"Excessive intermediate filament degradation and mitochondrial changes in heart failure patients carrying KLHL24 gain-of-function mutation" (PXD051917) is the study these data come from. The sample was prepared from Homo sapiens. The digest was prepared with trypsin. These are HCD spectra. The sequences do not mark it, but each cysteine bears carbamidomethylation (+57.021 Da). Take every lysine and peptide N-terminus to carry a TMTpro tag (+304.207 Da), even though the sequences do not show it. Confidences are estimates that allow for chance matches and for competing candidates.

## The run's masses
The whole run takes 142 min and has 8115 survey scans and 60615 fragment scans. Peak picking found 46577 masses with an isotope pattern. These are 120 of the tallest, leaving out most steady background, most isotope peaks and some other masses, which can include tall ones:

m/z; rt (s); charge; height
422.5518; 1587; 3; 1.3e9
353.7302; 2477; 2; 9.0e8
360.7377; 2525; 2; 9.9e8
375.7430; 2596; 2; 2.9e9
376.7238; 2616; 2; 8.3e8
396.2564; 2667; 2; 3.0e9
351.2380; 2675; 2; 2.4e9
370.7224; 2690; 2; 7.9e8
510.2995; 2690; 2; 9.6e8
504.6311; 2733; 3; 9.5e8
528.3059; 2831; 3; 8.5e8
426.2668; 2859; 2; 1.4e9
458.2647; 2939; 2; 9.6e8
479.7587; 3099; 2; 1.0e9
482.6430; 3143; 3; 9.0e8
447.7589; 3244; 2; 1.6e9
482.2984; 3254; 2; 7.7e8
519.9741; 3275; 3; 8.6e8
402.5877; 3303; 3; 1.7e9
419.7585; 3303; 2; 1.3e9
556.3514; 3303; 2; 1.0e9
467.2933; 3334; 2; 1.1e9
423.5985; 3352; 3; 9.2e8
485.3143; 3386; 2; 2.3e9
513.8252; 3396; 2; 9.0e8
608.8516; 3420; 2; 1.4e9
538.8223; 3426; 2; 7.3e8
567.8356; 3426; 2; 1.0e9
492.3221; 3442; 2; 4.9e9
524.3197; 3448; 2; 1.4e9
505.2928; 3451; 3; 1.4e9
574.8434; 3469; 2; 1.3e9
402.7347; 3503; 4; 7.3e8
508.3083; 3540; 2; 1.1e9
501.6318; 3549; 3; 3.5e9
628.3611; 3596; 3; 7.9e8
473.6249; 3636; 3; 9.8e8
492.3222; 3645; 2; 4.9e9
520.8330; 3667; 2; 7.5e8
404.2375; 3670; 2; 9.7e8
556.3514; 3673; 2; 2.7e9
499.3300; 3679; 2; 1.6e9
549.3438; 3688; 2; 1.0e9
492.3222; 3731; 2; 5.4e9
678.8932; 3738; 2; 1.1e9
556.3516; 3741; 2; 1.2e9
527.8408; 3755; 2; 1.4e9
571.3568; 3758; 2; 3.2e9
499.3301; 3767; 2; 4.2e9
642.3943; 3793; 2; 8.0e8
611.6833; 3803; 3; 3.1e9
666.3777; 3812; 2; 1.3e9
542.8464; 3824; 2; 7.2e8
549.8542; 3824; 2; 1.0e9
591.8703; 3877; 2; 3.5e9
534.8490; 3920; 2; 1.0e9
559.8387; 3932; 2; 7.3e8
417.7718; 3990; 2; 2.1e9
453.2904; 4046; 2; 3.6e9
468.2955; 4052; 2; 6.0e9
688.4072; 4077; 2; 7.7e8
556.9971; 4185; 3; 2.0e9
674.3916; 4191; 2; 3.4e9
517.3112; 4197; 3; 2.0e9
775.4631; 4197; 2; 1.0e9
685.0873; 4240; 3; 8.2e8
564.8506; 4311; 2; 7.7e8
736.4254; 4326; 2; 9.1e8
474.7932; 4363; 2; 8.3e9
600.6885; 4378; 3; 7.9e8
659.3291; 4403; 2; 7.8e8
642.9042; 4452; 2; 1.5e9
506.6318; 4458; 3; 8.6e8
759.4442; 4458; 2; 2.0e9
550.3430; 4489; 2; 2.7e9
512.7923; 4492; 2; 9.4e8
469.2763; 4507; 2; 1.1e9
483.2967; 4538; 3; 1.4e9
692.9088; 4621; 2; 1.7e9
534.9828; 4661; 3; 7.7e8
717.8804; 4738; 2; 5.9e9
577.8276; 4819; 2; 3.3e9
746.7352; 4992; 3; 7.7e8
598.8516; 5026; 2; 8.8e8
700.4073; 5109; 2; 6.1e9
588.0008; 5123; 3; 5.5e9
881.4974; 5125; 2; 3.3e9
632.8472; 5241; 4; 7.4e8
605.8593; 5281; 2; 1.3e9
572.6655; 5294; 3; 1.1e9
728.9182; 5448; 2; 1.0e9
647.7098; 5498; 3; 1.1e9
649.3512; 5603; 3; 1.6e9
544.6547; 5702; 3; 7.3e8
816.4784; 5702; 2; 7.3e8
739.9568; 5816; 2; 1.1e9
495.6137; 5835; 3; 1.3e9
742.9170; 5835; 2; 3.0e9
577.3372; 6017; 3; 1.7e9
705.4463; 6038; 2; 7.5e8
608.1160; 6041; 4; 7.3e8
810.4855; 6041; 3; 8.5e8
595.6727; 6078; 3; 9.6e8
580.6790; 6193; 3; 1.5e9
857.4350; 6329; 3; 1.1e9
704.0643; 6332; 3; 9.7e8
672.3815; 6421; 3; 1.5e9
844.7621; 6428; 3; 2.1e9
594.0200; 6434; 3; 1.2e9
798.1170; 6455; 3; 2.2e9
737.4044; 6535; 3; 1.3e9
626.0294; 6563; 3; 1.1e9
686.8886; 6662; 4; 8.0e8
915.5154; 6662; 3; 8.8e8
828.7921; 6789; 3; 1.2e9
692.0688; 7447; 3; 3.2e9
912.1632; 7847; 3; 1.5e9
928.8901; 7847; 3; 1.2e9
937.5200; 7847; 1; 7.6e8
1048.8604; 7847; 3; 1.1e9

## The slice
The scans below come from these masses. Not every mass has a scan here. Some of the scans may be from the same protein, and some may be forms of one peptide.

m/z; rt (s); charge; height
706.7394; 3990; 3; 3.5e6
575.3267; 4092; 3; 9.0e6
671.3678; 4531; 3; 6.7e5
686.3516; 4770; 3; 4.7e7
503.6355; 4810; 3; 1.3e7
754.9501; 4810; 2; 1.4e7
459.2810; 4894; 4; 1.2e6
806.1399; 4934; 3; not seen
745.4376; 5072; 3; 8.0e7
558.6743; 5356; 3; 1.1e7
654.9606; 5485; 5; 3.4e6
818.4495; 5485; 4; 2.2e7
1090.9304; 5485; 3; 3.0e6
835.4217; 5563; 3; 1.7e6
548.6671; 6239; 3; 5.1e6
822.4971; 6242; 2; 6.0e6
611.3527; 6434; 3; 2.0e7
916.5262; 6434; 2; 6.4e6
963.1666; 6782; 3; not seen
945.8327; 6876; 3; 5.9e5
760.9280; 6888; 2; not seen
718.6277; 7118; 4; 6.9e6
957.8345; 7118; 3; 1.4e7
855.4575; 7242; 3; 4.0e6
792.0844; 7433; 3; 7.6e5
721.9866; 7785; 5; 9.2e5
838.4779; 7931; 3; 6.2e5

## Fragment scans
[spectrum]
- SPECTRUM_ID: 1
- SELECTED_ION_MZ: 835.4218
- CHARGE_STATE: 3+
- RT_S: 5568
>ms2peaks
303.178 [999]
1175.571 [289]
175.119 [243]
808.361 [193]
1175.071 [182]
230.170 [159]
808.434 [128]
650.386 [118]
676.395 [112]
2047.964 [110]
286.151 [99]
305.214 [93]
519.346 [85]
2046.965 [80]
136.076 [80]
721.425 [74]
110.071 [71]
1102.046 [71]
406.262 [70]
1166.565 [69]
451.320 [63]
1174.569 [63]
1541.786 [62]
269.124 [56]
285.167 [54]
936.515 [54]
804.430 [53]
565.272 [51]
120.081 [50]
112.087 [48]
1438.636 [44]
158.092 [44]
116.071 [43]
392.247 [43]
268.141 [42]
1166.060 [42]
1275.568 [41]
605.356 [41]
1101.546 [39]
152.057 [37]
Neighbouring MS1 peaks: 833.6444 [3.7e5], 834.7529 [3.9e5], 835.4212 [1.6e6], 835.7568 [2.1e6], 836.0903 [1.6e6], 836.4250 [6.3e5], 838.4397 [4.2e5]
Putative peptide: TLMAQSIYGGRVDNEFDQR
Match probability: 99%
Fragment assignments: imm. R-NH3 112.087, imm. F 120.081, imm. Y 136.076, y1-NH3 158.092, y1 175.119, y2-H2O 285.167, y2-NH3 286.151, y2 303.178, whole tag 305.214, b1 406.262, b2 519.346, y4 565.272, b3 650.386, b4 721.425, y6 808.361, b6 936.515, b17++ 1101.546, b17++ 13C 1102.046, y11-NH3 1275.568, y12-NH3 1438.636

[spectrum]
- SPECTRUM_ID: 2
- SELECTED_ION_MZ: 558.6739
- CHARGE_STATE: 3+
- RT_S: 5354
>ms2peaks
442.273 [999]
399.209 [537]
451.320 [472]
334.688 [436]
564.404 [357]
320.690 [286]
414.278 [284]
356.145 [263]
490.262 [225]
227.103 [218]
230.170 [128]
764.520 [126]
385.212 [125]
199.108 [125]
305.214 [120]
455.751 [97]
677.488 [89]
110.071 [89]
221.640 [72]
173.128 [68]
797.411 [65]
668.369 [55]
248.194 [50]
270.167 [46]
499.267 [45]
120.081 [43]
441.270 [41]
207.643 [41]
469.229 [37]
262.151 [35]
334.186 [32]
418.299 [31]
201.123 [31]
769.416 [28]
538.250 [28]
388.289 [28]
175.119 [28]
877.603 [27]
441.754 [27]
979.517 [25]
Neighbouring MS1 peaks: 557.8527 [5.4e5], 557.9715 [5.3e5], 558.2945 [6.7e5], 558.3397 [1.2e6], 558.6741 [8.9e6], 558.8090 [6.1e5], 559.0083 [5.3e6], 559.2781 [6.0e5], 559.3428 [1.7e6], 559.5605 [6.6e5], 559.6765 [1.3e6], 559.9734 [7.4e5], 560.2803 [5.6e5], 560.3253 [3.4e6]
Putative peptide: HPEELSLLK
Match probability: 99%
Fragment assignments: imm. H 110.071, int. LS-CO 173.128, int. PE-CO 199.108, int. LS 201.123, b1++ 221.640, int. PE 227.103, b2++ 270.167, whole tag 305.214, b3++ 334.688, int. PEE 356.145, b4++ 399.209, a1 414.278, b1 442.273, y1 451.320, b5++ 455.751, int. PEEL 469.229, b6-H2O++ 490.262, b6++ 499.267, y2 564.404, b3 668.369, y3 677.488, y4 764.520, a4 769.416, b4 797.411, y5 877.603, b6-H2O 979.517

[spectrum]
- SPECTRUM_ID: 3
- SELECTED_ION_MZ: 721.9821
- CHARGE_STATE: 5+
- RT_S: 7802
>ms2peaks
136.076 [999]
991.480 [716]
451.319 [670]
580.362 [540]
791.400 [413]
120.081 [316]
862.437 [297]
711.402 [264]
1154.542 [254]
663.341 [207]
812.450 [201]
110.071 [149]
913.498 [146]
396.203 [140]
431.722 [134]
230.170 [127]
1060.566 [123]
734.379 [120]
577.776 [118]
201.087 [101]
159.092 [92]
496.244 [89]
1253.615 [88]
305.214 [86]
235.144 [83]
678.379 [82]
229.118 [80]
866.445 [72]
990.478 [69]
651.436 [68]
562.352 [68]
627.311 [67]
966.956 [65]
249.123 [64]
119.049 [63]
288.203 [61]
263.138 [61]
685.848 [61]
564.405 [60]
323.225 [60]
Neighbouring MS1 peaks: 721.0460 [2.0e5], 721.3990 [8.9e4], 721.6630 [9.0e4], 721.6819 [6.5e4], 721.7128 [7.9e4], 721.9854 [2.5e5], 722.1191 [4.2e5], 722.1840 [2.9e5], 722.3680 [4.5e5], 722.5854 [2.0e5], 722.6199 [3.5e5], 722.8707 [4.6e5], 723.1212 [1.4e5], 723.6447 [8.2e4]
Putative peptide: QELEQHSVDTASTSDAVTFITYVQSLK
Match probability: 60%
Fragment assignments: imm. H 110.071, imm. F 120.081, imm. Y 136.076, whole tag 305.214, y1 451.319, y2 564.405, y3 651.436, b9++ 685.848, b15++ 966.956

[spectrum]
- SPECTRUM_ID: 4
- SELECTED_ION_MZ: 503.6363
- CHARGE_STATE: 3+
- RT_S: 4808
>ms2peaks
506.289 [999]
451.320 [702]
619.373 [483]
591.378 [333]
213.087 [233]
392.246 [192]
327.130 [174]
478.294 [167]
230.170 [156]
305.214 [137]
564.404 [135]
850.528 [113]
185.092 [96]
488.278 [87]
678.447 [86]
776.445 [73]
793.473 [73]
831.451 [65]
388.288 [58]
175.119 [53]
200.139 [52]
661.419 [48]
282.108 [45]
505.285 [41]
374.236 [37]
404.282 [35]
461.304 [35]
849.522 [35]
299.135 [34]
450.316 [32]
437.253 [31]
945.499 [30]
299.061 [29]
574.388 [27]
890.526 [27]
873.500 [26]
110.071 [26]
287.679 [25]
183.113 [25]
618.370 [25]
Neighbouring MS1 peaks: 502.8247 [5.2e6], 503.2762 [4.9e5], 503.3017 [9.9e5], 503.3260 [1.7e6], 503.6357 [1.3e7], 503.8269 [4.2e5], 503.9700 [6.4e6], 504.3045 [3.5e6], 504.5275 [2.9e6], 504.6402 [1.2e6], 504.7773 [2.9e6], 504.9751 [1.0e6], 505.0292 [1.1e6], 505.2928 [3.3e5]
Putative peptide: SNLPDNLK
Match probability: 99%
Fragment assignments: int. PD-CO 185.092, int. PD 213.087, whole tag 305.214, int. PDN 327.130, b1 392.246, y5-NH3++ 437.253, y1 451.320, a2 478.294, b2-H2O 488.278, b2 506.289, y2 564.404, a3 591.378, b3 619.373, y3-NH3 661.419, y3 678.447, y4-NH3 776.445, y4 793.473, b5 831.451, y5-NH3 873.500, y5 890.526, b6 945.499

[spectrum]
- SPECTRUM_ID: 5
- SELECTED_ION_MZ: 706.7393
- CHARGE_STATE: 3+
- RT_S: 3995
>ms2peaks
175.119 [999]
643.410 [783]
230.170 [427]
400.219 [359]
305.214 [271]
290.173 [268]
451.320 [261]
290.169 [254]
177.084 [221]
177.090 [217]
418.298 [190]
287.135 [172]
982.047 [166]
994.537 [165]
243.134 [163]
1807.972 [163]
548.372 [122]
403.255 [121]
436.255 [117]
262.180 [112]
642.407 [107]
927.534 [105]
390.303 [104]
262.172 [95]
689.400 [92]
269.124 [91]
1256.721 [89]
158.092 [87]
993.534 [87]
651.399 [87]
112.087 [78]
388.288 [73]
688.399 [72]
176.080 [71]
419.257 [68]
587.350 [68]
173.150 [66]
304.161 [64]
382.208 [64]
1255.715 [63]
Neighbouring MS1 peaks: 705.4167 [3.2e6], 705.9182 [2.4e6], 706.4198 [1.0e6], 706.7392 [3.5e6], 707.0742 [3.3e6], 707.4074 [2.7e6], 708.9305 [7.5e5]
Putative peptide: MVKDQQEAEK
Match probability: 90%
Fragment assignments: whole tag 305.214, y4-NH3++ 382.208, b1 436.255, y1 451.320, y3 651.399

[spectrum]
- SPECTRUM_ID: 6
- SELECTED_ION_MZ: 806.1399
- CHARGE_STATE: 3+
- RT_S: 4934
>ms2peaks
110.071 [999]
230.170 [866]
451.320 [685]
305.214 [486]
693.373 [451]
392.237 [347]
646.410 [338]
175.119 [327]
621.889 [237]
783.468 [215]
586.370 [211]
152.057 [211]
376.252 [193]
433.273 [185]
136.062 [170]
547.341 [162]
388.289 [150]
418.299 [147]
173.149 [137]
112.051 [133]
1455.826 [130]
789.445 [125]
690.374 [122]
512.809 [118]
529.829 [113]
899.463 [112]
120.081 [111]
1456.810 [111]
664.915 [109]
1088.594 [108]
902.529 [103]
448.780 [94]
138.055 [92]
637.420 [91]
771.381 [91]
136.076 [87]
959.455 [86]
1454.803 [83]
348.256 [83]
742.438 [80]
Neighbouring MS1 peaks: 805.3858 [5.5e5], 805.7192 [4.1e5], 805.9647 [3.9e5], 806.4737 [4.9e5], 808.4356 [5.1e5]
Putative peptide: QQEVIADKQMSVK
Match probability: 99%
Fragment assignments: whole tag 305.214, b1 433.273, y1 451.320, y3 637.420, y6++ 664.915, b3 690.374, b4 789.445, b5 902.529, b7 1088.594

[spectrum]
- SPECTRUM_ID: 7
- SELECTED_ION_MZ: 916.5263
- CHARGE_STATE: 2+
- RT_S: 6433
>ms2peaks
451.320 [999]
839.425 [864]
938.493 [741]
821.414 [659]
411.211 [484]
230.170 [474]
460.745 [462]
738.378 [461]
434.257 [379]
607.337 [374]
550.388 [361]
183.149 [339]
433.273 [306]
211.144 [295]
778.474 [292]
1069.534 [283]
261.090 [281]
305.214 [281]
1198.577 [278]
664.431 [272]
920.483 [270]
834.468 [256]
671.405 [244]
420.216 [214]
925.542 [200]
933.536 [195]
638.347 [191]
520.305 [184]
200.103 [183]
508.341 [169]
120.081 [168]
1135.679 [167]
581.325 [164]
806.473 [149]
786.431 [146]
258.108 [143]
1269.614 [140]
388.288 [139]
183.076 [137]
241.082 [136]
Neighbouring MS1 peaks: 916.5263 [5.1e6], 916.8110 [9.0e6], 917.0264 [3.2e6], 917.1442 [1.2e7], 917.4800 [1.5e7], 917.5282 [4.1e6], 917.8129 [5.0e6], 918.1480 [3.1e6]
Putative peptide: EFGPVVIDYGK
Match probability: 99%
Fragment assignments: imm. F 120.081, whole tag 305.214, b1 434.257, y1 451.320, y2 508.341, b2 581.325, b3 638.347, y3 671.405, y4 786.431, a5 806.473, b5 834.468, b6 933.536
Another precursor seems to contribute: QSSMTVMEAQESPLFNNVK, 3+, precursor 916.81. Ions: b2 520.305, y2 550.388, b3 607.337, y3 664.431, b4 738.378, y4 778.474, b5 839.425, y5 925.542, b6 938.493, b7 1069.534, y7 1135.679, b8 1198.577, b9 1269.614

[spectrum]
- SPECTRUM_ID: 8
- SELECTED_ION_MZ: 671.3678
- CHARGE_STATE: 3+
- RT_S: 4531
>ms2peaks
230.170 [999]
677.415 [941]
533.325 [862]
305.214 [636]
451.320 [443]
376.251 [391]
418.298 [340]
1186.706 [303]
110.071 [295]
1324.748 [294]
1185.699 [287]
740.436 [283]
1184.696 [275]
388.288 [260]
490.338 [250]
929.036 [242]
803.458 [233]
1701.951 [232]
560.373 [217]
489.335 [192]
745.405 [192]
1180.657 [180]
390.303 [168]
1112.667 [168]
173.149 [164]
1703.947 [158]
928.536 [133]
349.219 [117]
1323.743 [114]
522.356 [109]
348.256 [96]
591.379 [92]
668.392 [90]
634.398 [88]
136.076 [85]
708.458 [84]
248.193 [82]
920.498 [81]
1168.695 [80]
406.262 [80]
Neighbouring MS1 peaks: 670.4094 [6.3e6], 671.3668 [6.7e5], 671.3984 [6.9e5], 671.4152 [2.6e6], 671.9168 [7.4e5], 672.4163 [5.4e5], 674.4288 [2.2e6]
Putative peptide: AIAHYEQQMGQK
Match probability: 90%
Fragment assignments: imm. H 110.071, imm. Y 136.076, whole tag 305.214, a1 348.256, b4++ 349.219, b1 376.251, y1 451.320, b2 489.335, b3 560.373

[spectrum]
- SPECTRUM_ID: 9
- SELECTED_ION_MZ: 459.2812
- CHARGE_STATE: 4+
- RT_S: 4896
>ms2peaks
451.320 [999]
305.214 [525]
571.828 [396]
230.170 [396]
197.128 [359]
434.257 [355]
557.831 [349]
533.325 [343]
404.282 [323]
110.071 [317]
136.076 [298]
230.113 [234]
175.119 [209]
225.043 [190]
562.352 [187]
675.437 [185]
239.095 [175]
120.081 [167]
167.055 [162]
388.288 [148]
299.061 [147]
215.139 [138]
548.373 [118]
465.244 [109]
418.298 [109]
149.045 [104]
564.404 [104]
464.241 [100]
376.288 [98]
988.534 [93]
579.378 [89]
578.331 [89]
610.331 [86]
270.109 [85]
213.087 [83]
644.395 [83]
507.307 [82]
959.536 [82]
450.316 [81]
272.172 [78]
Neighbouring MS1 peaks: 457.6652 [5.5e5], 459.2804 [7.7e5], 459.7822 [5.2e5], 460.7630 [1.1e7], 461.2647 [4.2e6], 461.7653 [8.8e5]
Putative peptide: VEPLRNELQK
Match probability: 99%
Fragment assignments: whole tag 305.214, a1 376.288, b1 404.282, y1 451.320, b6++ 507.307, b2 533.325, y2-NH3 562.352, b7++ 571.828, y2 579.378, int. PLRNE 610.331, y3-NH3 675.437

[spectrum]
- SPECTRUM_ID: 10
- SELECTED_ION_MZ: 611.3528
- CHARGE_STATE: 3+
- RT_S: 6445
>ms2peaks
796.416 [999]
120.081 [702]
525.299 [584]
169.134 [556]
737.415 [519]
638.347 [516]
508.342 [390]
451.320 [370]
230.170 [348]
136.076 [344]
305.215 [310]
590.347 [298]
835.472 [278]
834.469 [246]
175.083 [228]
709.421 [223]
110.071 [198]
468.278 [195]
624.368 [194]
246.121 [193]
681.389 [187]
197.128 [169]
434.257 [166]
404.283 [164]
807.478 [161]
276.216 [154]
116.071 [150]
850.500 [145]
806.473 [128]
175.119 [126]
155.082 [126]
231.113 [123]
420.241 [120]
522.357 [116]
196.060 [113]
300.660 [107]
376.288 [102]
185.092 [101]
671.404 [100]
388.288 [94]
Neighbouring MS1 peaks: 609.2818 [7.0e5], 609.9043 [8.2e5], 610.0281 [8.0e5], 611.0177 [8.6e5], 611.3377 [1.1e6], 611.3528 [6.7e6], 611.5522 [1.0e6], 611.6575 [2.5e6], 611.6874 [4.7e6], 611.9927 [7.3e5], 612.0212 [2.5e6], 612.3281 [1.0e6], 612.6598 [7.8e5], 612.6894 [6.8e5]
Same neutral mass as scan 7, in a different charge state and at about the same time. The peaks in common include that scan's b1, b3, b5, y1, y2 and y3.
Putative peptide: EFGPVVIDYGK
Match probability: 95%
Fragment assignments: imm. F 120.081, imm. Y 136.076, whole tag 305.215, b1 434.257, y1 451.320, y2 508.342, b3 638.347, y3 671.404, a5 806.473, b5 834.469

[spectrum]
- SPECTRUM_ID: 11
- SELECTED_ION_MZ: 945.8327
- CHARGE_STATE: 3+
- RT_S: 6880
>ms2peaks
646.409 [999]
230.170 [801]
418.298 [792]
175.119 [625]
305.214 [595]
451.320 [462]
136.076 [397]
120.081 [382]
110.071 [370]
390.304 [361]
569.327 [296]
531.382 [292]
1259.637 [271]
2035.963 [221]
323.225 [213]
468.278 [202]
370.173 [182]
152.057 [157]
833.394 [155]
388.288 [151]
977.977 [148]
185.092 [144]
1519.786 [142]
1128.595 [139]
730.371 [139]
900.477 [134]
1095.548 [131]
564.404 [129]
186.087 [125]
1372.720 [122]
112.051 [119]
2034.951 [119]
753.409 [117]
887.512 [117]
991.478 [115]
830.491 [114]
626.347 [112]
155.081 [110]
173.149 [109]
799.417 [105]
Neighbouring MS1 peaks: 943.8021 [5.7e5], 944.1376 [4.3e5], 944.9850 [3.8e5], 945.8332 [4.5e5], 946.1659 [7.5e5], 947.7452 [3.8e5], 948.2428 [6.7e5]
Putative peptide: IIDPSGQATEFIMNEYKDR
Match probability: 99%
Fragment assignments: imm. F 120.081, imm. Y 136.076, y1 175.119, int. PS 185.092, int. GQ 186.087, whole tag 305.214, int. PSGQ 370.173, a1 390.304, b1 418.298, b2 531.382, b3 646.409, b5 830.491, b6 887.512, y16++ 1095.548, y6 1128.595, y7 1259.637, y8 1372.720, y9 1519.786

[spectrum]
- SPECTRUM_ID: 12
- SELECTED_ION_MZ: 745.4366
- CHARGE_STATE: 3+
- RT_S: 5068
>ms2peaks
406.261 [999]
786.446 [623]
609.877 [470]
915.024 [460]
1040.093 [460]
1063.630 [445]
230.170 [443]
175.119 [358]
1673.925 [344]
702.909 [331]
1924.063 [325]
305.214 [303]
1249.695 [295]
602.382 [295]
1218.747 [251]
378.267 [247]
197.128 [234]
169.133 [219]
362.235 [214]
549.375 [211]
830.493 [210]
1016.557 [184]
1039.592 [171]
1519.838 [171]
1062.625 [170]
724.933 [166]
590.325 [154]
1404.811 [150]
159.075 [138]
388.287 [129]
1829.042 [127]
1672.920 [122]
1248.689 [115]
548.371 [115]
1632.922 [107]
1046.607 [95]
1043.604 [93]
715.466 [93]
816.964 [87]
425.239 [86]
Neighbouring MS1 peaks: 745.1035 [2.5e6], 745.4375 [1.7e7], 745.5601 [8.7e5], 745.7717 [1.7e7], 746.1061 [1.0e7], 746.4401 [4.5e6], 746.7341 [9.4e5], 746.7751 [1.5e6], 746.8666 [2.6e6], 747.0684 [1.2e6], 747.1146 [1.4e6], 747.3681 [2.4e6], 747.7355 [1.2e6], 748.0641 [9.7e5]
Putative peptide: TPVIDADKPVSSQLR
Match probability: 99%
Fragment assignments: int. PV-CO 169.133, y1 175.119, int. PV 197.128, whole tag 305.214, a1 378.267, b1 406.261, int. PVID 425.239, y5 590.325, b3 602.382, y8++ 609.877, y10++ 702.909, b4 715.466, b8++ 724.933, y7 786.446, y12++ 816.964, b5 830.493, y14++ 915.024, b7 1016.557, y8 1218.747, y10 1404.811, y11 1519.838, y12 1632.922, y14 1829.042

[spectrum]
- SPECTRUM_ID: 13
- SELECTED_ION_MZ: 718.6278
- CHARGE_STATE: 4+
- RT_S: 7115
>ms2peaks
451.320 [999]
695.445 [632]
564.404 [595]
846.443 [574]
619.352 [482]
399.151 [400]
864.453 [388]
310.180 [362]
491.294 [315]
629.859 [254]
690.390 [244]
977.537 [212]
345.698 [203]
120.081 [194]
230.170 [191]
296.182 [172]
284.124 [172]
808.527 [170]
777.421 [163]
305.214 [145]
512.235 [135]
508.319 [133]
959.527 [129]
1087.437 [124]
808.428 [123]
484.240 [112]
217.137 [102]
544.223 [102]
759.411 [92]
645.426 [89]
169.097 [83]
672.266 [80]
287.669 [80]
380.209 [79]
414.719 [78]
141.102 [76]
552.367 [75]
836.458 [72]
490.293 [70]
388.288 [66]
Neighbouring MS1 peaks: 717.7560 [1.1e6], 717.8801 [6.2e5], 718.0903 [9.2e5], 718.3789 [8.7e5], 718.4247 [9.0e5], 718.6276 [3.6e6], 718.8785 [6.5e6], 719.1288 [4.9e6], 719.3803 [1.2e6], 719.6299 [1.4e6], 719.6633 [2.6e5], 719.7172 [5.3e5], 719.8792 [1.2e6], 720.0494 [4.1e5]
Putative peptide: WQASSLPADDLCTENAIMLK
Match probability: 99%
Fragment assignments: int. PA-CO 141.102, int. PA 169.097, int. PAD 284.124, whole tag 305.214, int. PADD 399.151, y1 451.320, b1 491.294, int. PADDL 512.235, y2 564.404, b2 619.352, int. PADDLC 672.266, b3 690.390, y3 695.445, b4-H2O 759.411, b4 777.421, y4 808.527, a5 836.458, b5-H2O 846.443, b5 864.453, b6-H2O 959.527, b6 977.537

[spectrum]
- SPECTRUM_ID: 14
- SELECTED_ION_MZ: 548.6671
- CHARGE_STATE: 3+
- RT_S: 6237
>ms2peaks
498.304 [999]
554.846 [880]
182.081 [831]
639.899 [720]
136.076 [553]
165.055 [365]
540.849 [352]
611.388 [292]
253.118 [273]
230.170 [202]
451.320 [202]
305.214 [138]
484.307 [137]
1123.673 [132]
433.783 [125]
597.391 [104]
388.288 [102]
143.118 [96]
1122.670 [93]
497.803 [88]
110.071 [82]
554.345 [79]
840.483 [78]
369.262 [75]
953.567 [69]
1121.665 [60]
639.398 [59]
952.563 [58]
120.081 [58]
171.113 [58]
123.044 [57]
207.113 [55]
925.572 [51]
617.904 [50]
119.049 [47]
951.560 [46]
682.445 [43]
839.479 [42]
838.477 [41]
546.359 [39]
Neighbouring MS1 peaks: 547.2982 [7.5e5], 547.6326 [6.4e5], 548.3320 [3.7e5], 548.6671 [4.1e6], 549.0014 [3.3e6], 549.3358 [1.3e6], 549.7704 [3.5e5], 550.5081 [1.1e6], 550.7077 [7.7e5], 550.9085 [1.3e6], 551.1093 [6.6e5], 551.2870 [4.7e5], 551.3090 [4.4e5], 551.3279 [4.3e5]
Putative peptide: KEELIGIAY
Match probability: 99%
Fragment assignments: imm. Y 136.076, int. IG-CO 143.118, int. IG 171.113, y1 182.081, y2 253.118, whole tag 305.214, b1++ 369.262, b2++ 433.783, b3++ 498.304, b4++ 554.846, b5++ 611.388, b6++ 639.899

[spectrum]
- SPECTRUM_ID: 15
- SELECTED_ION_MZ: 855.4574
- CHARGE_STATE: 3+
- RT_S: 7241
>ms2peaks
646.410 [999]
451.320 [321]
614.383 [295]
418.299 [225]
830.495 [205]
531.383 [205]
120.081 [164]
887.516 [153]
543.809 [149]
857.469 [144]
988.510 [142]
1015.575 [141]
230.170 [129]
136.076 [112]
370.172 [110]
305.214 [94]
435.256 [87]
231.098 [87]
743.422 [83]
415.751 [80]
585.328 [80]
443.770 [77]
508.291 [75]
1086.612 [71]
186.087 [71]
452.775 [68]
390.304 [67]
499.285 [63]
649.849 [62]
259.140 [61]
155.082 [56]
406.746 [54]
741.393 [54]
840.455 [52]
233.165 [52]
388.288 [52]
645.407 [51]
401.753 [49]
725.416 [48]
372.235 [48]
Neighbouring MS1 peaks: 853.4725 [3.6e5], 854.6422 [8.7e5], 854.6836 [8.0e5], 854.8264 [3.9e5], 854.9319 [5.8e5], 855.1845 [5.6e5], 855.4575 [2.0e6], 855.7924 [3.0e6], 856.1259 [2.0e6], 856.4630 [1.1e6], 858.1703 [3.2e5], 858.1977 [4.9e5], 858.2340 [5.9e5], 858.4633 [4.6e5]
Relative to scan 11, the neutral mass is about 271.13 Da lighter. Recurring here: that scan's b1, b2, b3, b5 and b6. Moved by the same mass: scan 11's y6 to 857.469 (y4 here), y7 to 988.510 (y5 here).
Putative peptide: IIDPSGQATEFIMNEYK
Match probability: 99%
Fragment assignments: imm. F 120.081, imm. Y 136.076, int. GQ 186.087, int. TE 231.098, whole tag 305.214, int. PSGQ 370.172, a1 390.304, b1 418.299, y1 451.320, b2 531.383, y2 614.383, b3 646.410, y3-H2O 725.416, y3 743.422, b5 830.495, y4 857.469, b6 887.516, y5 988.510, b7 1015.575, b8 1086.612

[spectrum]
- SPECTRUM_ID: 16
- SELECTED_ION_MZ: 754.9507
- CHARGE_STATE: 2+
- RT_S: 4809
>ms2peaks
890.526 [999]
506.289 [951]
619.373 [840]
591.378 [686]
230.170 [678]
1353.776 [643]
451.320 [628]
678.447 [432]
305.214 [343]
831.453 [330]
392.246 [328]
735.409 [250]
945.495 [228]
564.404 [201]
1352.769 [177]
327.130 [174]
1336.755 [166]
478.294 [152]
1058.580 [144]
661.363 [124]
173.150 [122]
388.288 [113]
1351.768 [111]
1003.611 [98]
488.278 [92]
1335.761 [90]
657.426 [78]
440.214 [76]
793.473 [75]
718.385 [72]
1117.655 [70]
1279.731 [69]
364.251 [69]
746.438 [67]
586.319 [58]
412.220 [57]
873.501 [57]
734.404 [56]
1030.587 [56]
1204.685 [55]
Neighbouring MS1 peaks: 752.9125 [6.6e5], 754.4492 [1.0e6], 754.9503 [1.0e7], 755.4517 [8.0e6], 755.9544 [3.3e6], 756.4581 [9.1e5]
The same neutral mass as scan 4, at another charge and at about the same time. Recurring here: that scan's b3, b5, b6, y1, y2, y3, y4 and y5.
Putative peptide: SNLPDNLK
Match probability: 99%
Fragment assignments: whole tag 305.214, int. PDN 327.130, a1 364.251, b1 392.246, int. NLPD 440.214, y1 451.320, a2 478.294, b2-H2O 488.278, b2 506.289, y2 564.404, a3 591.378, b3 619.373, y3 678.447, precursor-NH3++ 746.438, y4 793.473, b5 831.453, y5-NH3 873.501, y5 890.526, b6 945.495, y6 1003.611, a7 1030.587, b7 1058.580, y7 1117.655

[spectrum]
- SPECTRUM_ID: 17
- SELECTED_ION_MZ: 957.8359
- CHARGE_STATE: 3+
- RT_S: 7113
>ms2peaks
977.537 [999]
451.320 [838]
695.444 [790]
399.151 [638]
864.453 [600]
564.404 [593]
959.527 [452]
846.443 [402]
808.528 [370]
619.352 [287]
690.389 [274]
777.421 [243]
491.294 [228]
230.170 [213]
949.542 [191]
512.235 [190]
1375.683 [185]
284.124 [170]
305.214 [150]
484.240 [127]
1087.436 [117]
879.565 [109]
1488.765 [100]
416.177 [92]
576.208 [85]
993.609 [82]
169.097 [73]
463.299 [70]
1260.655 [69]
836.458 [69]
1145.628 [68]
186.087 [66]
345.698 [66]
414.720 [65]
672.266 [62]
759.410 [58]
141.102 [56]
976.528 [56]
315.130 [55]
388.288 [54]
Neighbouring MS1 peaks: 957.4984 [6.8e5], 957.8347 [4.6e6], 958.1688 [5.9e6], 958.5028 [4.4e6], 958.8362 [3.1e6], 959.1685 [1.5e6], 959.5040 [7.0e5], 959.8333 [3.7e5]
The same neutral mass as scan 13, in a different charge state and at about the same time. Recurring here: that scan's b3, b4, b5, b6, y1, y2, y3 and y4.
Putative peptide: WQASSLPADDLCTENAIMLK
Match probability: 99%
Fragment assignments: int. PA-CO 141.102, int. PA 169.097, int. NA 186.087, int. PAD 284.124, whole tag 305.214, int. ENA 315.130, int. PADD 399.151, int. TENA 416.177, y1 451.320, a1 463.299, b1 491.294, int. PADDL 512.235, y2 564.404, b2 619.352, int. PADDLC 672.266, b3 690.389, y3 695.444, b4-H2O 759.410, b4 777.421, y4 808.528, a5 836.458, b5-H2O 846.443, b5 864.453, y5 879.565, a6 949.542, b6-H2O 959.527, b6 977.537, y6 993.609, b8 1145.628, b9 1260.655, b10 1375.683, b11 1488.765

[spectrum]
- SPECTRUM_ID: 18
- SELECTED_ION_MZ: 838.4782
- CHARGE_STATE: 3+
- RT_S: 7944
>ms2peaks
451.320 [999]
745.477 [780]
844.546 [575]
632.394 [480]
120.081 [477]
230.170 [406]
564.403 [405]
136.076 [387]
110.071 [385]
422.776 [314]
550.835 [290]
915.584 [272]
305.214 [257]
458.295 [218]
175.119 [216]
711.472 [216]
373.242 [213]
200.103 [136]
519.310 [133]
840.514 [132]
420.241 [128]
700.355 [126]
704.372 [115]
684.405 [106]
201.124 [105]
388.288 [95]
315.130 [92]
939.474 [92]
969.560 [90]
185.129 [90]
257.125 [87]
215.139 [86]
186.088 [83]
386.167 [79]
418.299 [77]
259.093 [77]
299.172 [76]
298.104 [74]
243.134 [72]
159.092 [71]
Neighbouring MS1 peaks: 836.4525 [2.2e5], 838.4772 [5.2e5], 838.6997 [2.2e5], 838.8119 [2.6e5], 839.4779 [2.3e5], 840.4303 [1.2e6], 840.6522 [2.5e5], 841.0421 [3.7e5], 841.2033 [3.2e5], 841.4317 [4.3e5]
Putative peptide: DVLLVAQGEMALEEFLK
Match probability: 99%
Fragment assignments: imm. F 120.081, int. AL 185.129, int. QG 186.088, int. AQ 200.103, int. LE-CO 215.139, int. LE 243.134, int. AQG 257.125, int. EE 259.093, int. VAQ 299.172, whole tag 305.214, int. QGE 315.130, int. AQGE 386.167, b1 420.241, y1 451.320, b2 519.310, y2 564.403, b3 632.394, y3 711.472, b4 745.477, y4 840.514, b5 844.546, b6 915.584, y5 969.560

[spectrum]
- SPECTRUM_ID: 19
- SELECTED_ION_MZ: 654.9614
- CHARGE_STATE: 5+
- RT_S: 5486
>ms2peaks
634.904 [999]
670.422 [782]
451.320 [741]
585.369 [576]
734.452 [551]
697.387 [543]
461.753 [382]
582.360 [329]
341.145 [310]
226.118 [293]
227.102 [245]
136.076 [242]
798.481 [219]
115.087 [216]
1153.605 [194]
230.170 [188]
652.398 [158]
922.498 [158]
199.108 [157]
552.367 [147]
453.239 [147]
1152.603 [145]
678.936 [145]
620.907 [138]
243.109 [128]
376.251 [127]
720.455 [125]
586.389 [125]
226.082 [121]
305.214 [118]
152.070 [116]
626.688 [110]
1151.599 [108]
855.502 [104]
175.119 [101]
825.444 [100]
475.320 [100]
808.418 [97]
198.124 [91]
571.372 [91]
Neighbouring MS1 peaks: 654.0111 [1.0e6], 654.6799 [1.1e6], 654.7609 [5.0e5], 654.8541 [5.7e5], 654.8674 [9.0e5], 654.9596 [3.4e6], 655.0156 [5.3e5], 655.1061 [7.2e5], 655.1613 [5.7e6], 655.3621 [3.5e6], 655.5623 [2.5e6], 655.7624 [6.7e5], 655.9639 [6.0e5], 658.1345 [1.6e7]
Putative peptide: VLRPQVTAVAQQNQGEVPEPQDMK
Match probability: 90%
Fragment assignments: int. PQ-CO 198.124, int. PE-CO 199.108, int. PQ 226.118, int. PE 227.102, int. QN 243.109, whole tag 305.214, int. PQD 341.145, y1 451.320, y5-NH3++ 453.239, y5++ 461.753, y2 582.360, b8++ 585.369, b9++ 634.904, b10++ 670.422, y3 697.387, b11++ 734.452, b12++ 798.481, y4-NH3 808.418, y4 825.444, b13++ 855.502, y5 922.498

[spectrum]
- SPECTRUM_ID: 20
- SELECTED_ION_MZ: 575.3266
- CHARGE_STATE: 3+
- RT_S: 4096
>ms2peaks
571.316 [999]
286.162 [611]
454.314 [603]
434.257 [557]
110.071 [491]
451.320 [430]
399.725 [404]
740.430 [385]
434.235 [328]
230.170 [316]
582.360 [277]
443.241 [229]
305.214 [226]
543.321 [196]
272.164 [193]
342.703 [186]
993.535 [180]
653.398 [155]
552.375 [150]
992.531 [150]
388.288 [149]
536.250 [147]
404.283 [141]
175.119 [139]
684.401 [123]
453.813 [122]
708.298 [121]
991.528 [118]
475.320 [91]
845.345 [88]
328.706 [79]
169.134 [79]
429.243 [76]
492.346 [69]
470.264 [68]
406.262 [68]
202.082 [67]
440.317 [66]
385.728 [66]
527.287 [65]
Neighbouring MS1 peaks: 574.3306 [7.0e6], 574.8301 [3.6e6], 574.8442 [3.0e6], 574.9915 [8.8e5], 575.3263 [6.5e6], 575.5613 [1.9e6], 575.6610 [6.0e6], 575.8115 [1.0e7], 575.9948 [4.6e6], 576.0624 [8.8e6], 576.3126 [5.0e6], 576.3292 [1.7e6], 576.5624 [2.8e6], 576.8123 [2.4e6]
Putative peptide: EHINSVSAMK
Match probability: 99%
Fragment assignments: imm. H 110.071, int. NS 202.082, b2++ 286.162, whole tag 305.214, b3++ 342.703, b4++ 399.725, a1 406.262, b5-H2O++ 434.235, b1 434.257, b5++ 443.241, y1 451.320, b7-H2O++ 527.287, a2 543.321, b2 571.316, y2 582.360, y3 653.398, b3 684.401, y4 740.430

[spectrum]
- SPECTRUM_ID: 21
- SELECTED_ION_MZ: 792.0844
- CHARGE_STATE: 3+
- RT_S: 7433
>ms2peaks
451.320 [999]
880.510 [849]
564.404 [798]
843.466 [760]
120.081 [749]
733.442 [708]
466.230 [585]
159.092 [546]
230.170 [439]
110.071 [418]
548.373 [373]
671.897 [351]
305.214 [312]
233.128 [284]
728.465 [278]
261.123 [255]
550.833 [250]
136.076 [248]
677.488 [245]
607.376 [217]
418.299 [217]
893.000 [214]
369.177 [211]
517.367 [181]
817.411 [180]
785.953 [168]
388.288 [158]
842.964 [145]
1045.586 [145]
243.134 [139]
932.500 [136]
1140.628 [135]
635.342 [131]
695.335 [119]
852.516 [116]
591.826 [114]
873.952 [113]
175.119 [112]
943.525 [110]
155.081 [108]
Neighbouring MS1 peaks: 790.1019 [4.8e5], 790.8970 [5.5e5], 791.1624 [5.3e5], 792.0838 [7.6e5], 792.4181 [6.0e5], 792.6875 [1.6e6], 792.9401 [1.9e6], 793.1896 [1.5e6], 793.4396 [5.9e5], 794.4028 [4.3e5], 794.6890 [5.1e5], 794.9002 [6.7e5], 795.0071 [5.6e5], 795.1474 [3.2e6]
Putative peptide: AVDDLNLHSYSNLPIWVN
Match probability: 65%
Fragment assignments: imm. H 110.071, imm. Y 136.076, imm. W 159.092, whole tag 305.214, b8++ 591.826, b9++ 635.342, b12++ 817.411, b13++ 873.952, b6 932.500, b7 1045.586

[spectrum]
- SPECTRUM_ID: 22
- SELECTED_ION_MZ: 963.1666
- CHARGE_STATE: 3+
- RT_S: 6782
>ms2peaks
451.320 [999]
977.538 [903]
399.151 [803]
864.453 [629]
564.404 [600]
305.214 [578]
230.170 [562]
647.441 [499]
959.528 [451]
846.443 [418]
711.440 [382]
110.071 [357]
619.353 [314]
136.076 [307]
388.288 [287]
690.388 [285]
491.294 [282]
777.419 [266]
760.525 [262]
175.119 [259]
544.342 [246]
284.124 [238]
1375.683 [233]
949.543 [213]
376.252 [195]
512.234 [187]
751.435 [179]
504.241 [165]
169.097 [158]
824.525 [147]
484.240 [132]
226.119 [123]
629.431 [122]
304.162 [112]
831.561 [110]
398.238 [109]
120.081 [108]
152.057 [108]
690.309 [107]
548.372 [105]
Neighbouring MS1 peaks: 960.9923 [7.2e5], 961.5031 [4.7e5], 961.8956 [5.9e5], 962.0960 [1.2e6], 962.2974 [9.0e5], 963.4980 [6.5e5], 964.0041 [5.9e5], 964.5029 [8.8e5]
Against scan 17, this peptide measures about 15.99 Da heavier. Recurring here: scan 17's b2, b3, b4, b5, b6, b10, y1 and y2. Shifted by that mass: that scan's y3 to 711.440, y4 to 824.525.
Putative peptide: WQASSLPADDLCTENAIM(ox)LK
Match probability: 99%
Fragment assignments: int. PA 169.097, int. PAD 284.124, whole tag 305.214, int. PADD 399.151, y1 451.320, b1 491.294, int. PADDL 512.234, y2 564.404, b2 619.353, y3-CH4SO 647.441, b3 690.388, y3 711.440, y4-CH4SO 760.525, b4 777.419, y4 824.525, y5-CH4SO 831.561, b5-H2O 846.443, b5 864.453, a6 949.543, b6-H2O 959.528, b6 977.538, b10 1375.683

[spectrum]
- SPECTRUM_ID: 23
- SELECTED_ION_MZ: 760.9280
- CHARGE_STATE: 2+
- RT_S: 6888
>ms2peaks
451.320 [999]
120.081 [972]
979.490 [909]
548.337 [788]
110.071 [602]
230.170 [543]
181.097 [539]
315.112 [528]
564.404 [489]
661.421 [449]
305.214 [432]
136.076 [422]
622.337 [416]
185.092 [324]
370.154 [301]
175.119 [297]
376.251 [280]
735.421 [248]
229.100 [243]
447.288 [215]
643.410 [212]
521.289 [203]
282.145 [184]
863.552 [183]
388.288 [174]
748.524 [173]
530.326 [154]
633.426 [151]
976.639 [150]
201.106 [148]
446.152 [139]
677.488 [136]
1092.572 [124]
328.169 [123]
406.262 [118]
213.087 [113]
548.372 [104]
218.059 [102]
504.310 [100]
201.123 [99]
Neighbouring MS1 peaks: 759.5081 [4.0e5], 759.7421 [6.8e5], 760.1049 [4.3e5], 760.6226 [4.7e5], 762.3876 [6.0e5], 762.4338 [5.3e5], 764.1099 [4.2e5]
Putative peptide: unidentified

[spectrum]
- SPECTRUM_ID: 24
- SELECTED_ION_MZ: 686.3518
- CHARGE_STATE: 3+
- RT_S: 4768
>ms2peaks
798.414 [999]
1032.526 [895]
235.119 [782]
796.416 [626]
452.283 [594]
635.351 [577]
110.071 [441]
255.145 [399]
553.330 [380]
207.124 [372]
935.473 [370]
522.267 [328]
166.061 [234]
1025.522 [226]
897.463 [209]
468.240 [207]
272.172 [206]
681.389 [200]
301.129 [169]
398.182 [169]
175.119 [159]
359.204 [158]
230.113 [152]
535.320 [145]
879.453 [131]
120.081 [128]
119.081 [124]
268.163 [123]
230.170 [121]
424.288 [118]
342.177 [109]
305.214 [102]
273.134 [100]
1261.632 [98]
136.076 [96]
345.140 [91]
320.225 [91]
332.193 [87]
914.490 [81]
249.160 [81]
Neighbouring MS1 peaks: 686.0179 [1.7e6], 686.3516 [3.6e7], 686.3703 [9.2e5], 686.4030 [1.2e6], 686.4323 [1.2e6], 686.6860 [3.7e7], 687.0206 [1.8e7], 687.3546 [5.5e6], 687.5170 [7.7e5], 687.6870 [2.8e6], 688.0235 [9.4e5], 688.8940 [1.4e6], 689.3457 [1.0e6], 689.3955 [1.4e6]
Putative peptide: FTQDTQPHYIYSPR
Match probability: 99%
Fragment assignments: imm. H 110.071, imm. F 120.081, imm. Y 136.076, y1 175.119, int. PH-CO 207.124, int. TQ 230.113, int. PH 235.119, y2-NH3 255.145, y2 272.172, int. HY-CO 273.134, int. HY 301.129, whole tag 305.214, y3-NH3 342.177, int. TQD 345.140, y3 359.204, int. PHY 398.182, a1 424.288, b1 452.283, y7++ 468.240, y4 522.267, b2-H2O 535.320, b2 553.330, y5 635.351, b3 681.389, b4 796.416, y6 798.414, b5-H2O 879.453, b5 897.463, y7 935.473, b6 1025.522, y8 1032.526, y10 1261.632

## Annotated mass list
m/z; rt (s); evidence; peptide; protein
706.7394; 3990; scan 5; MVKDQQEAEK; DYNC1H1
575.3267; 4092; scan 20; EHINSVSAMK; DYNC1H1
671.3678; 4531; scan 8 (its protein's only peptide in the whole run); AIAHYEQQMGQK; GBP1 (or a close relative) (rests on one peptide)
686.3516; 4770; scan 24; FTQDTQPHYIYSPR; DYNC1H1
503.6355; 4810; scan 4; SNLPDNLK; DYNC1H1
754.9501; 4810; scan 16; SNLPDNLK; DYNC1H1
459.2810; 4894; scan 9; VEPLRNELQK; DYNC1H1
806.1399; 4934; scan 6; QQEVIADKQMSVK; DYNC1H1
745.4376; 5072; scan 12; TPVIDADKPVSSQLR; DYNC1H1
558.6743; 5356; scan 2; HPEELSLLK; FERMT2
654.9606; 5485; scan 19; VLRPQVTAVAQQNQGEVPEPQDMK; DYNC1H1
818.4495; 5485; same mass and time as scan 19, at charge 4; VLRPQVTAVAQQNQGEVPEPQDMK; DYNC1H1
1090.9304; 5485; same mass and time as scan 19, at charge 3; VLRPQVTAVAQQNQGEVPEPQDMK; DYNC1H1
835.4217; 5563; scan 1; TLMAQSIYGGRVDNEFDQR; DYNC1H1
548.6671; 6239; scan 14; KEELIGIAY; FERMT2
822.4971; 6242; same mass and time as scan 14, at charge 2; KEELIGIAY; FERMT2
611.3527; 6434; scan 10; EFGPVVIDYGK; DYNC1H1
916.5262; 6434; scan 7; EFGPVVIDYGK; DYNC1H1
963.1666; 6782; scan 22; WQASSLPADDLCTENAIM(ox)LK; DYNC1H1
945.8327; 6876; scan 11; IIDPSGQATEFIMNEYKDR; DYNC1H1
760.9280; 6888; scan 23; unknown; -
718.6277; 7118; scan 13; WQASSLPADDLCTENAIMLK; DYNC1H1
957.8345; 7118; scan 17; WQASSLPADDLCTENAIMLK; DYNC1H1
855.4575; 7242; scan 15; IIDPSGQATEFIMNEYK; DYNC1H1
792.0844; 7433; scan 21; AVDDLNLHSYSNLPIWVN (uncertain); DYNC1H1, if the peptide is right
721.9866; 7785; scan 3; QELEQHSVDTASTSDAVTFITYVQSLK (uncertain); DYNC1H1, if the peptide is right
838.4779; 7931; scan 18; DVLLVAQGEMALEEFLK; DYNC1H1

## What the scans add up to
- Scans 1, 4, 5, 6, 7, 9, 10, 11, 12, 13, 15, 16, 17, 18, 19, 20, 22 and 24: 14 peptides of Cytoplasmic dynein 1 heavy chain 1 (DYNC1H1, Q14204). These scans cover residues 122-136, 483-506, 1101-1111, 1448-1464, 1499-1508, 2026-2033, 2784-2797, 3243-3252, 3267-3279, 3409-3418, 3562-3581, 3589-3607 and 4245-4263 of its 4646 residues. Scans 3 and 21 may belong here too.
- Scans 2 and 14: 2 peptides of Fermitin family homolog 2 (FERMT2, Q96AC1). These scans cover residues 134-142 and 582-590 of its 680 residues.